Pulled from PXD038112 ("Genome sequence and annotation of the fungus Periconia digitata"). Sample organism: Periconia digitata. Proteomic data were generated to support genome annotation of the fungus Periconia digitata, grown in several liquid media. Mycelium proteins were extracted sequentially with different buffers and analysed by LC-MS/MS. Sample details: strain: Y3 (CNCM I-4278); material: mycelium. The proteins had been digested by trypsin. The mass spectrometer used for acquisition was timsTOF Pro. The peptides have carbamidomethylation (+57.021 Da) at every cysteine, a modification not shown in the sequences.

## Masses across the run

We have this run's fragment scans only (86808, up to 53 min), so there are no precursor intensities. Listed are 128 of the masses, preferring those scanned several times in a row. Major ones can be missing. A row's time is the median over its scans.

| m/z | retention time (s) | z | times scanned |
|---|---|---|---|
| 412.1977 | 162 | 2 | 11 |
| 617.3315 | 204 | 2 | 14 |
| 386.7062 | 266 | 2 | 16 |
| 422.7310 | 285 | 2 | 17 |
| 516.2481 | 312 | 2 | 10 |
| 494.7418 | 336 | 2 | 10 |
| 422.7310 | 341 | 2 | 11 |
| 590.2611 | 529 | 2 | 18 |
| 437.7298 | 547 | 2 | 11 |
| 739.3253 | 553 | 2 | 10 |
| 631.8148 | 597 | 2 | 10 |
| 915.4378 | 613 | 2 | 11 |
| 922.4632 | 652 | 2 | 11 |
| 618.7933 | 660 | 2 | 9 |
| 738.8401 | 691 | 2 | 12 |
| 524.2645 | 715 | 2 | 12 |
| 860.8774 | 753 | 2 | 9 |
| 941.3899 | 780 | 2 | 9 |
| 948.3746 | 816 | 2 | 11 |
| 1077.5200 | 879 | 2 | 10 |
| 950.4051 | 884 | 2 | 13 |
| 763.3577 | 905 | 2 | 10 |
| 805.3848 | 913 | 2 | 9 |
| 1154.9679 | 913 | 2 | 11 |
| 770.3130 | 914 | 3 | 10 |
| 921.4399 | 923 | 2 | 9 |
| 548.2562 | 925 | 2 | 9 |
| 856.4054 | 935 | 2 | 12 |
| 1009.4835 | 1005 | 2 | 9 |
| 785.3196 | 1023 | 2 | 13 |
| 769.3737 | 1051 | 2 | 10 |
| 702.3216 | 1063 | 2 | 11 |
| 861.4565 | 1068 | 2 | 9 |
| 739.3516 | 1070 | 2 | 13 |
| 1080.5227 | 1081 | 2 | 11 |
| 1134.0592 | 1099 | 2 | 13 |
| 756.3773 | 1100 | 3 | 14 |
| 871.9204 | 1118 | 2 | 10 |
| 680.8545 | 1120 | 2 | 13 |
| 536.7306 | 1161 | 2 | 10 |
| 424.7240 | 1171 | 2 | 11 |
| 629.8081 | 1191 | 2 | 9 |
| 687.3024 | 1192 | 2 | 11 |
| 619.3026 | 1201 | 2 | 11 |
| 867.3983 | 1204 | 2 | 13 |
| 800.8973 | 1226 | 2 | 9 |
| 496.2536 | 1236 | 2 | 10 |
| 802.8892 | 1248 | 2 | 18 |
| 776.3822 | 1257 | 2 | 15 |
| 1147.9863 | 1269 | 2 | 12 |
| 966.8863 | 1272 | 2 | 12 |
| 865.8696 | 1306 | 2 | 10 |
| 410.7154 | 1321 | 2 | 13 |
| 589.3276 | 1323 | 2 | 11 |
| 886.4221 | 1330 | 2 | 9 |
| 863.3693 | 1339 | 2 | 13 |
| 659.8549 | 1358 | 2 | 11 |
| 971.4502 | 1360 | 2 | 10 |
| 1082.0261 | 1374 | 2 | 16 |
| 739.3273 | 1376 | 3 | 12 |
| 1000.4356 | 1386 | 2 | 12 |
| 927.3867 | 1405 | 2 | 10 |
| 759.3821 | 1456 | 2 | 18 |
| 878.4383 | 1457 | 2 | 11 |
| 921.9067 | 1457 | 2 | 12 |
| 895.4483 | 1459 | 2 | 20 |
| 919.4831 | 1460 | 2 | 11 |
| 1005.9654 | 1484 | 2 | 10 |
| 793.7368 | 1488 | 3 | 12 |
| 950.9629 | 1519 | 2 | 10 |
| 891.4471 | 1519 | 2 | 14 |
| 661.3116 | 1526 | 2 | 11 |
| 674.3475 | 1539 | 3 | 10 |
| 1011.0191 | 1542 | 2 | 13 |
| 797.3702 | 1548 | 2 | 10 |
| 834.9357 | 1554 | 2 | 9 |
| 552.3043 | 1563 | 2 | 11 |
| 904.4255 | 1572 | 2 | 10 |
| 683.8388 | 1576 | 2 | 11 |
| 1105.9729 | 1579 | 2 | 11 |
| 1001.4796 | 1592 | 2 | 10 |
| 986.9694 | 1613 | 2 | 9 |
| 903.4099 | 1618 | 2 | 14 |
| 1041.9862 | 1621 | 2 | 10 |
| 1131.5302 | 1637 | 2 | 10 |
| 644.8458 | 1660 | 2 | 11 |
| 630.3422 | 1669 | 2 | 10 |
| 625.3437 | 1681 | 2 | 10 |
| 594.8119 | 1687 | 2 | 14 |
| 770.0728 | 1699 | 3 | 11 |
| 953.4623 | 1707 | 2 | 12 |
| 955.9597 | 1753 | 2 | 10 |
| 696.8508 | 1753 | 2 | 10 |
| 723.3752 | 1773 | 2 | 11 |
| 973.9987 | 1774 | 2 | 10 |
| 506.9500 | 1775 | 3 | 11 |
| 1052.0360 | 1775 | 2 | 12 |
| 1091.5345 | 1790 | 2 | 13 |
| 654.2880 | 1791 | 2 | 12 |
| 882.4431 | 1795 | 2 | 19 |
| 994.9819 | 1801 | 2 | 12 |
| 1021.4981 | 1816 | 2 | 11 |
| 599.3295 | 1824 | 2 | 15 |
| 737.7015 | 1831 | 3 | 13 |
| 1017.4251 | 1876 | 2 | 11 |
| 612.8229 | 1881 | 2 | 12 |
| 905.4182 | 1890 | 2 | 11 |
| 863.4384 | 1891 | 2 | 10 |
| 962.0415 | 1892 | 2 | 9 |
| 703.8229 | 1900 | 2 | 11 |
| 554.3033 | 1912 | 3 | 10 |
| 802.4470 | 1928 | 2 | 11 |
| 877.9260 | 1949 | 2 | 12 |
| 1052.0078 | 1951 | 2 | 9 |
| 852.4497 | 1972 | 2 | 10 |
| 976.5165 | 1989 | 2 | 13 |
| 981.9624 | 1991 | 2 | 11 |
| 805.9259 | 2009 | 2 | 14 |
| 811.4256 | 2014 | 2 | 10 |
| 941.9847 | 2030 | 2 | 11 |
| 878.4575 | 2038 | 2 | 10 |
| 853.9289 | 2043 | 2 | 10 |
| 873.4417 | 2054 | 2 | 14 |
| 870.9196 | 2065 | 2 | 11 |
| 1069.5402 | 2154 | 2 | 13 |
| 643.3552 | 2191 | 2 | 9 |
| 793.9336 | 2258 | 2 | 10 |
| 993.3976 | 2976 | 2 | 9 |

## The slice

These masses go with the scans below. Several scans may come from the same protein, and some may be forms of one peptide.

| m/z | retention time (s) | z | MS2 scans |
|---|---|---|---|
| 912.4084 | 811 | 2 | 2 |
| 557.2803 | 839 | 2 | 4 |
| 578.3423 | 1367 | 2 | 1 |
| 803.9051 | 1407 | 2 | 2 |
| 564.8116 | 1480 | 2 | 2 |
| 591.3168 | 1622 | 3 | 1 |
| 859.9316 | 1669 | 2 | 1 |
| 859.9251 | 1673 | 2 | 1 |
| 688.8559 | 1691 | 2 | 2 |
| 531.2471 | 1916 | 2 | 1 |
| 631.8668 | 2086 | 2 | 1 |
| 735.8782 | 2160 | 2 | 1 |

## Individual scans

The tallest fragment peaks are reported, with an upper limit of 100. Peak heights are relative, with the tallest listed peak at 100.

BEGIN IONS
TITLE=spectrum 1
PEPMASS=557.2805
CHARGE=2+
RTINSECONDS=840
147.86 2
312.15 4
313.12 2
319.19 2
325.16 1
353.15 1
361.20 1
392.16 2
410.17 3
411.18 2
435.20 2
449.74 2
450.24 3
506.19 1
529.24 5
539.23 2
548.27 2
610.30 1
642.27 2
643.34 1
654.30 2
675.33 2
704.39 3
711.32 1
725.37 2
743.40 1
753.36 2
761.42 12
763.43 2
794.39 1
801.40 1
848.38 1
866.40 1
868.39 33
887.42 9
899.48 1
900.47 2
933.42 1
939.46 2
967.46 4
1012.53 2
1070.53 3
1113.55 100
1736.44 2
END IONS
Interpreted peaks:
361.20,y(3)
704.39,y(6)
761.42,y(7)
449.74,y(8)^2
1012.53,y(10)
353.15,b(4)
410.17,b(5)
654.30,b(7)
753.36,b(8)
868.39,b(9)
967.46,b(10)
743.40,y(7)-H2O
392.16,b(5)-H2O
539.23,b(6)-H2O
325.16,a(4)
725.37,a(8)
939.46,a(10)
548.27,precursor-H2O^2
Call: TGGHGFPVDVK, confident
From: Peroxisomal hydratase-dehydrogenase-epimerase (PDIGIT_LOCUS10163, A0A9W4XTI1)

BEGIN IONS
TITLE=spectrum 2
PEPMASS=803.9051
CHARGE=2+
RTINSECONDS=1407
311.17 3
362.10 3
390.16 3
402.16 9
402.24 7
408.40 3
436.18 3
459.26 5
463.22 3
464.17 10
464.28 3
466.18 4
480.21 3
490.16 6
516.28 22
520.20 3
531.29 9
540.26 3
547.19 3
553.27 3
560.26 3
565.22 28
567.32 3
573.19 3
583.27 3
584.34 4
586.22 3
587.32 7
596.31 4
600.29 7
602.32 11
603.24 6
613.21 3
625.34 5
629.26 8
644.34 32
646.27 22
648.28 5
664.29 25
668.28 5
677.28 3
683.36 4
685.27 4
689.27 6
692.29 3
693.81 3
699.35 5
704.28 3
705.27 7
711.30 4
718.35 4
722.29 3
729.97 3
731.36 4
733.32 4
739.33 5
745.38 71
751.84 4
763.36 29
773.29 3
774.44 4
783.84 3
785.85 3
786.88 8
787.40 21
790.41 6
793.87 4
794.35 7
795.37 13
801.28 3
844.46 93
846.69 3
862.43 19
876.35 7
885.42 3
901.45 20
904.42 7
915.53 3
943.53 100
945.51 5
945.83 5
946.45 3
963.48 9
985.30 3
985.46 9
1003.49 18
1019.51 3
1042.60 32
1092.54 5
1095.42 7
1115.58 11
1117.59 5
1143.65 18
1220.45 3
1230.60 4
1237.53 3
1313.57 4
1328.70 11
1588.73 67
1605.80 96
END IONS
Interpreted peaks:
402.24,y(4)
459.26,y(5)
516.28,y(6)
587.32,y(7)
644.34,y(8)
745.38,y(9)
844.46,y(10)
943.53,y(11)
1042.60,y(12)
1143.65,y(13)
1328.70,y(15)
464.17,b(4)
565.22,b(5)
664.29,b(6)
763.36,b(7)
862.43,b(8)
963.48,b(9)
646.27,b(6)-H2O
946.45,b(9)-NH3
1003.49,b(10)-NH3
436.18,a(4)
402.16,int. DGQT
Call: YDGQTVVVTGAGGGLGR, confident
From: Peroxisomal hydratase-dehydrogenase-epimerase (PDIGIT_LOCUS10163, A0A9W4XTI1)
Apparently also in the isolation window: GAMDDLTNGQAEAVGR (2+), giving b(5) 490.16, y(6) 602.32, b(6) 603.24, b(7) 704.28, y(8) 787.40, y(9) 901.45, y(12) 1230.60

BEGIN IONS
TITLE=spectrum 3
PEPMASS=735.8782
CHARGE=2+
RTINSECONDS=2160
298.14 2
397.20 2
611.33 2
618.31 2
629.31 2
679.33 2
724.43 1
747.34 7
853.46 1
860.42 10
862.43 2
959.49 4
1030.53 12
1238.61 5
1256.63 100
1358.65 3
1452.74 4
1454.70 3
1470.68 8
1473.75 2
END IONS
Interpreted peaks:
747.34,y(5)
860.42,y(6)
959.49,y(7)
1030.53,y(8)
1256.63,y(10)
611.33,b(6)
724.43,b(7)
853.46,b(8)
1238.61,y(10)-H2O
Call: LTPEAVLEQWER, confident
From: Peroxisomal hydratase-dehydrogenase-epimerase (PDIGIT_LOCUS10163, A0A9W4XTI1)

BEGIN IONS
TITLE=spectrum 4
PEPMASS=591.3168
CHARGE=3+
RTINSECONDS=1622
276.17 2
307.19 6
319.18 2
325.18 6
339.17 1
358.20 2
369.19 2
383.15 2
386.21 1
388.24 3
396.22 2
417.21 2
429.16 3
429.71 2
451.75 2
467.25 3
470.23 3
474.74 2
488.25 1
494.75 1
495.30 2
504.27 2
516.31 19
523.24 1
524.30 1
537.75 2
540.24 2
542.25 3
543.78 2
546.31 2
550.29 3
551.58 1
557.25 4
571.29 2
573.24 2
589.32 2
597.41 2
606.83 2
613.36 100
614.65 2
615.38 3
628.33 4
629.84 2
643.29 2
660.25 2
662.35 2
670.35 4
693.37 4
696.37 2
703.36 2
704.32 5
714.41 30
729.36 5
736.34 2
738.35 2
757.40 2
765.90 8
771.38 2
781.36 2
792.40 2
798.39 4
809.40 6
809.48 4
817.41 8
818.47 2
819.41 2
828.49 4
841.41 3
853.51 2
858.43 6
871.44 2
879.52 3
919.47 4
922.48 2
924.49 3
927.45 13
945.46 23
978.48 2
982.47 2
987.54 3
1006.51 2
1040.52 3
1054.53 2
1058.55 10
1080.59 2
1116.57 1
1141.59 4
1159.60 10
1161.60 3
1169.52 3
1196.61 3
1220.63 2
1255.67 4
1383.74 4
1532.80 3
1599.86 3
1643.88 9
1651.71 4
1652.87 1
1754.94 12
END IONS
Interpreted peaks:
516.31,y(6)
613.36,y(7)
714.41,y(8)
1255.67,y(13)
628.33,y(13)^2
1383.74,y(14)
765.90,y(15)^2
1643.88,y(16)
858.43,b(8)
429.71,b(8)^2
945.46,b(9)
1058.55,b(10)
1159.60,b(11)
809.48,y(9)-H2O
757.40,y(15)-NH3^2
841.41,b(8)-NH3
927.45,b(9)-H2O
1040.52,b(10)-H2O
1141.59,b(11)-H2O
571.29,b(11)-H2O^2
276.17,int. FK
396.22,int. PGAVA
429.16,int. PDES
488.25,int. FKPD
643.29,int. PDESLT
Call: GALFKPDESLTPGAVAAK, confident
From: Peroxisomal hydratase-dehydrogenase-epimerase (PDIGIT_LOCUS10163, A0A9W4XTI1)

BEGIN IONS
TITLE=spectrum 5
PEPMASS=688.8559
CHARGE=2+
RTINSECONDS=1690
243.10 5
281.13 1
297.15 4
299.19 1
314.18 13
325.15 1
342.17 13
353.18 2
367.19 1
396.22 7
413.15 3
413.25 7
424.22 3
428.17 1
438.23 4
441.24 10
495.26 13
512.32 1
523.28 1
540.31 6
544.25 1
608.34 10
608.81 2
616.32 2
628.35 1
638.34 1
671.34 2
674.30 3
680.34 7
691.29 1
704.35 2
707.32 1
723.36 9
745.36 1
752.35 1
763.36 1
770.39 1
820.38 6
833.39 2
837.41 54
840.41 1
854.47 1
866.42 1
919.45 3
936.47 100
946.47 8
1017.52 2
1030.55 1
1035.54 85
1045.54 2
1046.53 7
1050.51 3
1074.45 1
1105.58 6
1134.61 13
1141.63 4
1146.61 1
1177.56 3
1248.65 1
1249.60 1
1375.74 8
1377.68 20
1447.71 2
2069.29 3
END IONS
Interpreted peaks:
438.23,y(4)
495.26,y(5)
608.34,y(6)
723.36,y(7)
837.41,y(8)
936.47,y(9)
1035.54,y(10)
1134.61,y(11)
1248.65,y(12)
243.10,b(3)
342.17,b(4)
441.24,b(5)
540.31,b(6)
353.18,y(7)-H2O^2
820.38,y(8)-NH3
919.45,y(9)-NH3
1017.52,y(10)-H2O
616.32,y(12)-NH3^2
325.15,b(4)-NH3
424.22,b(5)-NH3
523.28,b(6)-NH3
752.35,b(8)-NH3
413.25,a(5)
512.32,a(6)
680.34,precursor-NH3^2
Call: GANVVVNDLGGSFK, confident
From: Peroxisomal hydratase-dehydrogenase-epimerase (PDIGIT_LOCUS10163, A0A9W4XTI1)

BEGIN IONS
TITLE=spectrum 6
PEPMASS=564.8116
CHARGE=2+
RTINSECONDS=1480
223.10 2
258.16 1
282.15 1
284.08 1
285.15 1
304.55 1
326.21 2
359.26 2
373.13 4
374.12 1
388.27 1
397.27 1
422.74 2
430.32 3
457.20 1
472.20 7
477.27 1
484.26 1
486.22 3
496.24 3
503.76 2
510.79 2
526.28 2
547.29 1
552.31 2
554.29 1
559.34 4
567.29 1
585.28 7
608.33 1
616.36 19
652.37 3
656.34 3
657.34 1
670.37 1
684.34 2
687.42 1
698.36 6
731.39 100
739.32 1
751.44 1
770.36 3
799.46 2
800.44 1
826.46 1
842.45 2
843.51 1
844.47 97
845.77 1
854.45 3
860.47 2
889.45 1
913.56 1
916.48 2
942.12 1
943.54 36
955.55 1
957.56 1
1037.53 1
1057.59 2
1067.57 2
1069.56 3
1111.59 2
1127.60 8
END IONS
Interpreted peaks:
359.26,y(3)
559.34,y(5)
616.36,y(6)
731.39,y(7)
844.47,y(8)
422.74,y(8)^2
943.54,y(9)
285.15,b(3)
770.36,b(8)
826.46,y(8)-H2O
496.24,b(5)-NH3
373.13,int. DGEA
Call: ANVLDGEAVIK, confident
From: Peroxisomal hydratase-dehydrogenase-epimerase (PDIGIT_LOCUS10163, A0A9W4XTI1)

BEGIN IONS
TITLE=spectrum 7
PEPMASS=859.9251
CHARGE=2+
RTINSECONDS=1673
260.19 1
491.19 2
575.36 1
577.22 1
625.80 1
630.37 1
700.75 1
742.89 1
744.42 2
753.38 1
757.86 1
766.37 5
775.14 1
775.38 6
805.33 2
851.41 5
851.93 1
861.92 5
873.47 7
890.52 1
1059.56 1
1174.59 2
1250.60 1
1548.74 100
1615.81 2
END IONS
Interpreted peaks:
260.19,y(2)
630.37,y(6)
744.42,y(7)
873.47,y(8)
1059.56,y(10)
1174.59,y(11)
1548.74,y(14)
766.37,y(14)-NH3^2
851.41,precursor-NH3^2
Call: AVPNYDSVENGEAIIK, fairly confident
From: Peroxisomal hydratase-dehydrogenase-epimerase (PDIGIT_LOCUS10163, A0A9W4XTI1)

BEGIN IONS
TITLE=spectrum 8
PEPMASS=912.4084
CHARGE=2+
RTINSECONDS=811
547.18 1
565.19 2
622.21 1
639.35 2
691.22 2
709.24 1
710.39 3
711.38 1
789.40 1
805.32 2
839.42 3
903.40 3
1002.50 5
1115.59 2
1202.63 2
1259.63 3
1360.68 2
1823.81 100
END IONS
Interpreted peaks:
639.35,y(7)
710.39,y(8)
839.42,y(9)
1002.50,y(10)
1115.59,y(11)
1202.63,y(12)
1259.63,y(13)
1360.68,y(14)
565.19,b(5)
622.21,b(6)
709.24,b(7)
547.18,b(5)-H2O
691.22,b(7)-H2O
903.40,precursor-H2O^2
1823.81,precursor
Call: SCSETGSIYEAGGGHIAK, fairly confident
From: Peroxisomal hydratase-dehydrogenase-epimerase (PDIGIT_LOCUS10163, A0A9W4XTI1)

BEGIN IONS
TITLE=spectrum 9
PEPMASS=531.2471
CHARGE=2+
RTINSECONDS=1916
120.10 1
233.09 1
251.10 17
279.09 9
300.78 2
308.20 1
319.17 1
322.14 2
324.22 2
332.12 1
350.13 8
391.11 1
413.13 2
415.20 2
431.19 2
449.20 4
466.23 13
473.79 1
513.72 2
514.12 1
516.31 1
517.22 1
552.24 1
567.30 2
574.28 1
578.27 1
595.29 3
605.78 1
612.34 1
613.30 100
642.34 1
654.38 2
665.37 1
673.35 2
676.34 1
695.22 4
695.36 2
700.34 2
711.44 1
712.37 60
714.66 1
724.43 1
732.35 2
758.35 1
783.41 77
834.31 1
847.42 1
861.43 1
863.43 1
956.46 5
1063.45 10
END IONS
Interpreted peaks:
319.17,y(3)
466.23,y(4)
613.30,y(5)
712.37,y(6)
783.41,y(7)
279.09,b(2)
350.13,b(3)
449.20,b(4)
595.29,y(5)-H2O
332.12,b(3)-H2O
431.19,b(4)-H2O
251.10,a(2)
322.14,a(3)
Call: DYAVFFGSR, confident
From: Peroxisomal hydratase-dehydrogenase-epimerase (PDIGIT_LOCUS10163, A0A9W4XTI1)

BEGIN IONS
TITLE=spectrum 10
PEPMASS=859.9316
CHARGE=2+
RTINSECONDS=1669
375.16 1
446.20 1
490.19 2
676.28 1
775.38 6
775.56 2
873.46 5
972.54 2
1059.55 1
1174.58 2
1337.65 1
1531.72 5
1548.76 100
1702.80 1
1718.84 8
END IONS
Same precursor as scan 7 and at about the same time. Shared peaks include scan 7's y(8), y(10), y(11) and y(14).
Interpreted peaks:
873.46,y(8)
972.54,y(9)
1059.55,y(10)
1174.58,y(11)
1337.65,y(12)
1548.76,y(14)
1531.72,y(14)-NH3
1718.84,precursor
375.16,int. PNY
490.19,int. PNYD
Call: AVPNYDSVENGEAIIK, fairly confident
From: Peroxisomal hydratase-dehydrogenase-epimerase (PDIGIT_LOCUS10163, A0A9W4XTI1)

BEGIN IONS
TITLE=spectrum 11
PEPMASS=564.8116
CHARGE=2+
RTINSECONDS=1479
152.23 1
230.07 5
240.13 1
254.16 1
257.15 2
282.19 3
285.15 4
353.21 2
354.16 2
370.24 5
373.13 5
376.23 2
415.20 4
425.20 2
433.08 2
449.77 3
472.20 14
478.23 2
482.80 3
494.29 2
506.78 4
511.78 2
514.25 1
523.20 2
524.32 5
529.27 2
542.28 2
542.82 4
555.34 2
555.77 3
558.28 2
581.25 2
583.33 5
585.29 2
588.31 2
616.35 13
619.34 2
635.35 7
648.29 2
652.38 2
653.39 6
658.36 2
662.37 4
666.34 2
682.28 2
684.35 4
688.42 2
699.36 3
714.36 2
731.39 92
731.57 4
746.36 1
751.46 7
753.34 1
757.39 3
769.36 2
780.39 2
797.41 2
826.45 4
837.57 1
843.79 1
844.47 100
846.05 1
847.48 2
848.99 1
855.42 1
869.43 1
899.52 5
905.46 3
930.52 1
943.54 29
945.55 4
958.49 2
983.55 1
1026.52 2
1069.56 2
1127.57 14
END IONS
Same precursor as scan 6 and at about the same time. The peaks in common include that scan's b(3), y(6), y(7), y(8) and y(9).
Interpreted peaks:
616.35,y(6)
731.39,y(7)
844.47,y(8)
943.54,y(9)
285.15,b(3)
869.43,b(9)
714.36,y(7)-NH3
826.45,y(8)-H2O
753.34,b(8)-NH3
257.15,a(3)
373.13,int. DGEA
Call: ANVLDGEAVIK, confident
From: Peroxisomal hydratase-dehydrogenase-epimerase (PDIGIT_LOCUS10163, A0A9W4XTI1)

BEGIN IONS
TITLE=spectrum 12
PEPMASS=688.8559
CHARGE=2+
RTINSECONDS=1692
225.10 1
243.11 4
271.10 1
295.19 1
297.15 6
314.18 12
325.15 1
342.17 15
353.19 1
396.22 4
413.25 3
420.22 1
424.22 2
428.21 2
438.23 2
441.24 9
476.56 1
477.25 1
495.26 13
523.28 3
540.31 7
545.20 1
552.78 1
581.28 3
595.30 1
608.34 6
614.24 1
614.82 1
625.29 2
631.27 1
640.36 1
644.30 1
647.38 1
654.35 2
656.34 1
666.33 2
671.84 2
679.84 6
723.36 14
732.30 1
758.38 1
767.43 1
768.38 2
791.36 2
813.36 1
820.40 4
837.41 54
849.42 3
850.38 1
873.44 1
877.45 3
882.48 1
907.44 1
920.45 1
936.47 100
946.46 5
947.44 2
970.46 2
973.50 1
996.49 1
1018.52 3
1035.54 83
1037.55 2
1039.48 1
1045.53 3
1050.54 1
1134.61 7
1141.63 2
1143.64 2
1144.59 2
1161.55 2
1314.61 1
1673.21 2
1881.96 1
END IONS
The same precursor as scan 5 and at about the same time. Recurring here: scan 5's y(4), y(5), y(6), y(7), y(8), y(9), y(10) and y(11).
Interpreted peaks:
438.23,y(4)
495.26,y(5)
608.34,y(6)
723.36,y(7)
837.41,y(8)
936.47,y(9)
1035.54,y(10)
1134.61,y(11)
243.11,b(3)
342.17,b(4)
441.24,b(5)
540.31,b(6)
654.35,b(7)
882.48,b(9)
996.49,b(11)
420.22,y(4)-H2O
477.25,y(5)-H2O
353.19,y(7)-H2O^2
1018.52,y(10)-NH3
225.10,b(3)-H2O
325.15,b(4)-NH3
424.22,b(5)-NH3
523.28,b(6)-NH3
314.18,a(4)
413.25,a(5)
428.21,int. VVND
Call: GANVVVNDLGGSFK, confident
From: Peroxisomal hydratase-dehydrogenase-epimerase (PDIGIT_LOCUS10163, A0A9W4XTI1)

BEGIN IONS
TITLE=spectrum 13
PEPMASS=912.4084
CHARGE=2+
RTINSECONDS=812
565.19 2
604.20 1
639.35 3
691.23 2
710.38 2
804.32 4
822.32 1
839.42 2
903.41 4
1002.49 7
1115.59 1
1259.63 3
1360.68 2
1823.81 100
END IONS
Same precursor as scan 8 and at about the same time. The peaks in common include scan 8's b(5), y(7), y(8), y(9), y(10), y(11), y(13) and y(14).
Interpreted peaks:
639.35,y(7)
710.38,y(8)
839.42,y(9)
1002.49,y(10)
1115.59,y(11)
1259.63,y(13)
1360.68,y(14)
565.19,b(5)
822.32,b(8)
604.20,b(6)-H2O
691.23,b(7)-H2O
804.32,b(8)-H2O
903.41,precursor-H2O^2
1823.81,precursor
Call: SCSETGSIYEAGGGHIAK, fairly confident
From: Peroxisomal hydratase-dehydrogenase-epimerase (PDIGIT_LOCUS10163, A0A9W4XTI1)

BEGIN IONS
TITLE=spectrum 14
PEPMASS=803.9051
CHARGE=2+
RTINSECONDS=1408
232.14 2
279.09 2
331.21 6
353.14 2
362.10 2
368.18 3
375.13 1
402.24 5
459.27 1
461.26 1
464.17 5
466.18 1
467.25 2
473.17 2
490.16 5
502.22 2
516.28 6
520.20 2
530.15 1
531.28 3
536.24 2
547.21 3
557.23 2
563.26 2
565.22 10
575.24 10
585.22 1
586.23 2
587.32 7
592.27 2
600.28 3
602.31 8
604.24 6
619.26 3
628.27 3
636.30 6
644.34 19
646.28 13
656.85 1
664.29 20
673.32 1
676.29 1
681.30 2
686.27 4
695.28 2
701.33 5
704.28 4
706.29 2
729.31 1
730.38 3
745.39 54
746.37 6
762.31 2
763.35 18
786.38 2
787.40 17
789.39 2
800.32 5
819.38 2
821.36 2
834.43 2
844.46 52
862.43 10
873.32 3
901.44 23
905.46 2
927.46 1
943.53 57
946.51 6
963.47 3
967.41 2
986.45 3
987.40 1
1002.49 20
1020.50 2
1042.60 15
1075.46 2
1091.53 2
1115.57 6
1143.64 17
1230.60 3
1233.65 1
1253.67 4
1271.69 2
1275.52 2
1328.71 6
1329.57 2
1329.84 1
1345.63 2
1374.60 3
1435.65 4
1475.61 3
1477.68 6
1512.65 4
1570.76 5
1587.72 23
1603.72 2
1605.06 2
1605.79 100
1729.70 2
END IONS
Same precursor as scan 2 and at about the same time. Shared peaks include scan 2's y(7), y(8), y(9), y(10), y(11), y(12), y(13) and y(15).
Interpreted peaks:
232.14,y(2)
402.24,y(4)
459.27,y(5)
516.28,y(6)
587.32,y(7)
644.34,y(8)
745.39,y(9)
844.46,y(10)
943.53,y(11)
1042.60,y(12)
1143.64,y(13)
1271.69,y(14)
1328.71,y(15)
279.09,b(2)
464.17,b(4)
565.22,b(5)
664.29,b(6)
763.35,b(7)
862.43,b(8)
963.47,b(9)
1020.50,b(10)
1091.53,b(11)
1253.67,y(14)-H2O
547.21,b(5)-H2O
646.28,b(6)-H2O
1002.49,b(10)-H2O
636.30,a(6)
834.43,a(8)
Call: YDGQTVVVTGAGGGLGR, confident
From: Peroxisomal hydratase-dehydrogenase-epimerase (PDIGIT_LOCUS10163, A0A9W4XTI1)
Apparently also in the isolation window: GAMDDLTNGQAEAVGR (2+), giving y(3) 331.21, b(4) 375.13, b(5) 490.16, b(7) 704.28, y(7) 730.38, y(8) 787.40, y(9) 901.44, y(11) 1115.57, y(12) 1230.60, y(13) 1345.63

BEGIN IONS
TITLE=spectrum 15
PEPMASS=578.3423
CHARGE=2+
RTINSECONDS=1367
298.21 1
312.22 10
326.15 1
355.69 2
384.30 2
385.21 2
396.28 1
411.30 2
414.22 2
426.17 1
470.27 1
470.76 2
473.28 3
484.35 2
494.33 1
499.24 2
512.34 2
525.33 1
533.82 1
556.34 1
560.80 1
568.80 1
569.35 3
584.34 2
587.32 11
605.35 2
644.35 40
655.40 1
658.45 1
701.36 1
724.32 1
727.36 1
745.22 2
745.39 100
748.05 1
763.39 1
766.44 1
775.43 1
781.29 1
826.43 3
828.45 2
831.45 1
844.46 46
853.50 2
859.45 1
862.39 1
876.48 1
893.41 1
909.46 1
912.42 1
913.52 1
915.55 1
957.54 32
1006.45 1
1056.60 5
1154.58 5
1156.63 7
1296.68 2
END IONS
Interpreted peaks:
473.28,y(5)
587.32,y(7)
644.35,y(8)
745.39,y(9)
844.46,y(10)
957.54,y(11)
1056.60,y(12)
312.22,b(3)
411.30,b(4)
512.34,b(5)
569.35,b(6)
385.21,y(4)-NH3
414.22,y(10)-NH3^2
470.27,y(11)-H2O^2
470.76,y(11)-NH3^2
494.33,b(5)-H2O
484.35,a(5)
Call: VVLVTGGGAGLGR, confident
From: Peroxisomal hydratase-dehydrogenase-epimerase (PDIGIT_LOCUS10163, A0A9W4XTI1)

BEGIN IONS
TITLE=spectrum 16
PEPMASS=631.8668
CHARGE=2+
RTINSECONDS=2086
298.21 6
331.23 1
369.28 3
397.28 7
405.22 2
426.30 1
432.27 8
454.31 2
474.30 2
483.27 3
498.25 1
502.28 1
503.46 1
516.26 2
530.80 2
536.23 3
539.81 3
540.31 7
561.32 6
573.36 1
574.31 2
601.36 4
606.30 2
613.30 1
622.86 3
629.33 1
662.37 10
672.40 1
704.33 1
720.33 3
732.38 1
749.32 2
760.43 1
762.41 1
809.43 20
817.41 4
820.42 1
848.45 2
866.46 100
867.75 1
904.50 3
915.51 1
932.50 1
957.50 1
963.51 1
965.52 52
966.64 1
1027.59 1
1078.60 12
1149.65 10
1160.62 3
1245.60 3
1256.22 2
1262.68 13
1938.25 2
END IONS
Interpreted peaks:
331.23,y(3)
432.27,y(4)
561.32,y(5)
662.37,y(6)
809.43,y(7)
405.22,y(7)^2
866.46,y(8)
965.52,y(9)
483.27,y(9)^2
1078.60,y(10)
539.81,y(10)^2
1149.65,y(11)
298.21,b(3)
397.28,b(4)
454.31,b(5)
601.36,b(6)
932.50,b(9)
848.45,y(8)-H2O
530.80,y(10)-H2O^2
1027.59,b(10)-H2O
369.28,a(4)
426.30,a(5)
904.50,a(9)
622.86,precursor-H2O^2
Call: LALVGFTETLAK, confident
From: Peroxisomal hydratase-dehydrogenase-epimerase (PDIGIT_LOCUS10163, A0A9W4XTI1)

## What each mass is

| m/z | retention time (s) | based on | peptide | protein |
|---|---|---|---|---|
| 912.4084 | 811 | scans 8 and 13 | SCSETGSIYEAGGGHIAK | Peroxisomal hydratase-dehydrogenase-epimerase (A0A9W4XTI1) |
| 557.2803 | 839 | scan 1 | TGGHGFPVDVK | Peroxisomal hydratase-dehydrogenase-epimerase (A0A9W4XTI1) |
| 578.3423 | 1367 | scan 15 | VVLVTGGGAGLGR | Peroxisomal hydratase-dehydrogenase-epimerase (A0A9W4XTI1) |
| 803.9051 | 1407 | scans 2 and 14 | YDGQTVVVTGAGGGLGR | Peroxisomal hydratase-dehydrogenase-epimerase (A0A9W4XTI1) |
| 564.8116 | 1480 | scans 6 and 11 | ANVLDGEAVIK | Peroxisomal hydratase-dehydrogenase-epimerase (A0A9W4XTI1) |
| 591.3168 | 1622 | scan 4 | GALFKPDESLTPGAVAAK | Peroxisomal hydratase-dehydrogenase-epimerase (A0A9W4XTI1) |
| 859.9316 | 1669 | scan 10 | AVPNYDSVENGEAIIK | Peroxisomal hydratase-dehydrogenase-epimerase (A0A9W4XTI1) |
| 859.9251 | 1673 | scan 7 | AVPNYDSVENGEAIIK | Peroxisomal hydratase-dehydrogenase-epimerase (A0A9W4XTI1) |
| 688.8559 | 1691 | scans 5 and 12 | GANVVVNDLGGSFK | Peroxisomal hydratase-dehydrogenase-epimerase (A0A9W4XTI1) |
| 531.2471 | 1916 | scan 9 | DYAVFFGSR | Peroxisomal hydratase-dehydrogenase-epimerase (A0A9W4XTI1) |
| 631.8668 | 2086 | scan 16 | LALVGFTETLAK | Peroxisomal hydratase-dehydrogenase-epimerase (A0A9W4XTI1) |
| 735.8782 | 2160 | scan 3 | LTPEAVLEQWER | Peroxisomal hydratase-dehydrogenase-epimerase (A0A9W4XTI1) |

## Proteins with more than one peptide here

- Scans 1, 2, 3, 4, 5, 6, 7, 8, 9, 10, 11, 12, 13, 14, 15 and 16: 11 peptides of Peroxisomal hydratase-dehydrogenase-epimerase (PDIGIT_LOCUS10163, A0A9W4XTI1). These scans cover residues 8-47, 70-85, 170-181, 230-247, 255-272, 316-328, 368-378 and 547-569 of its 901 residues.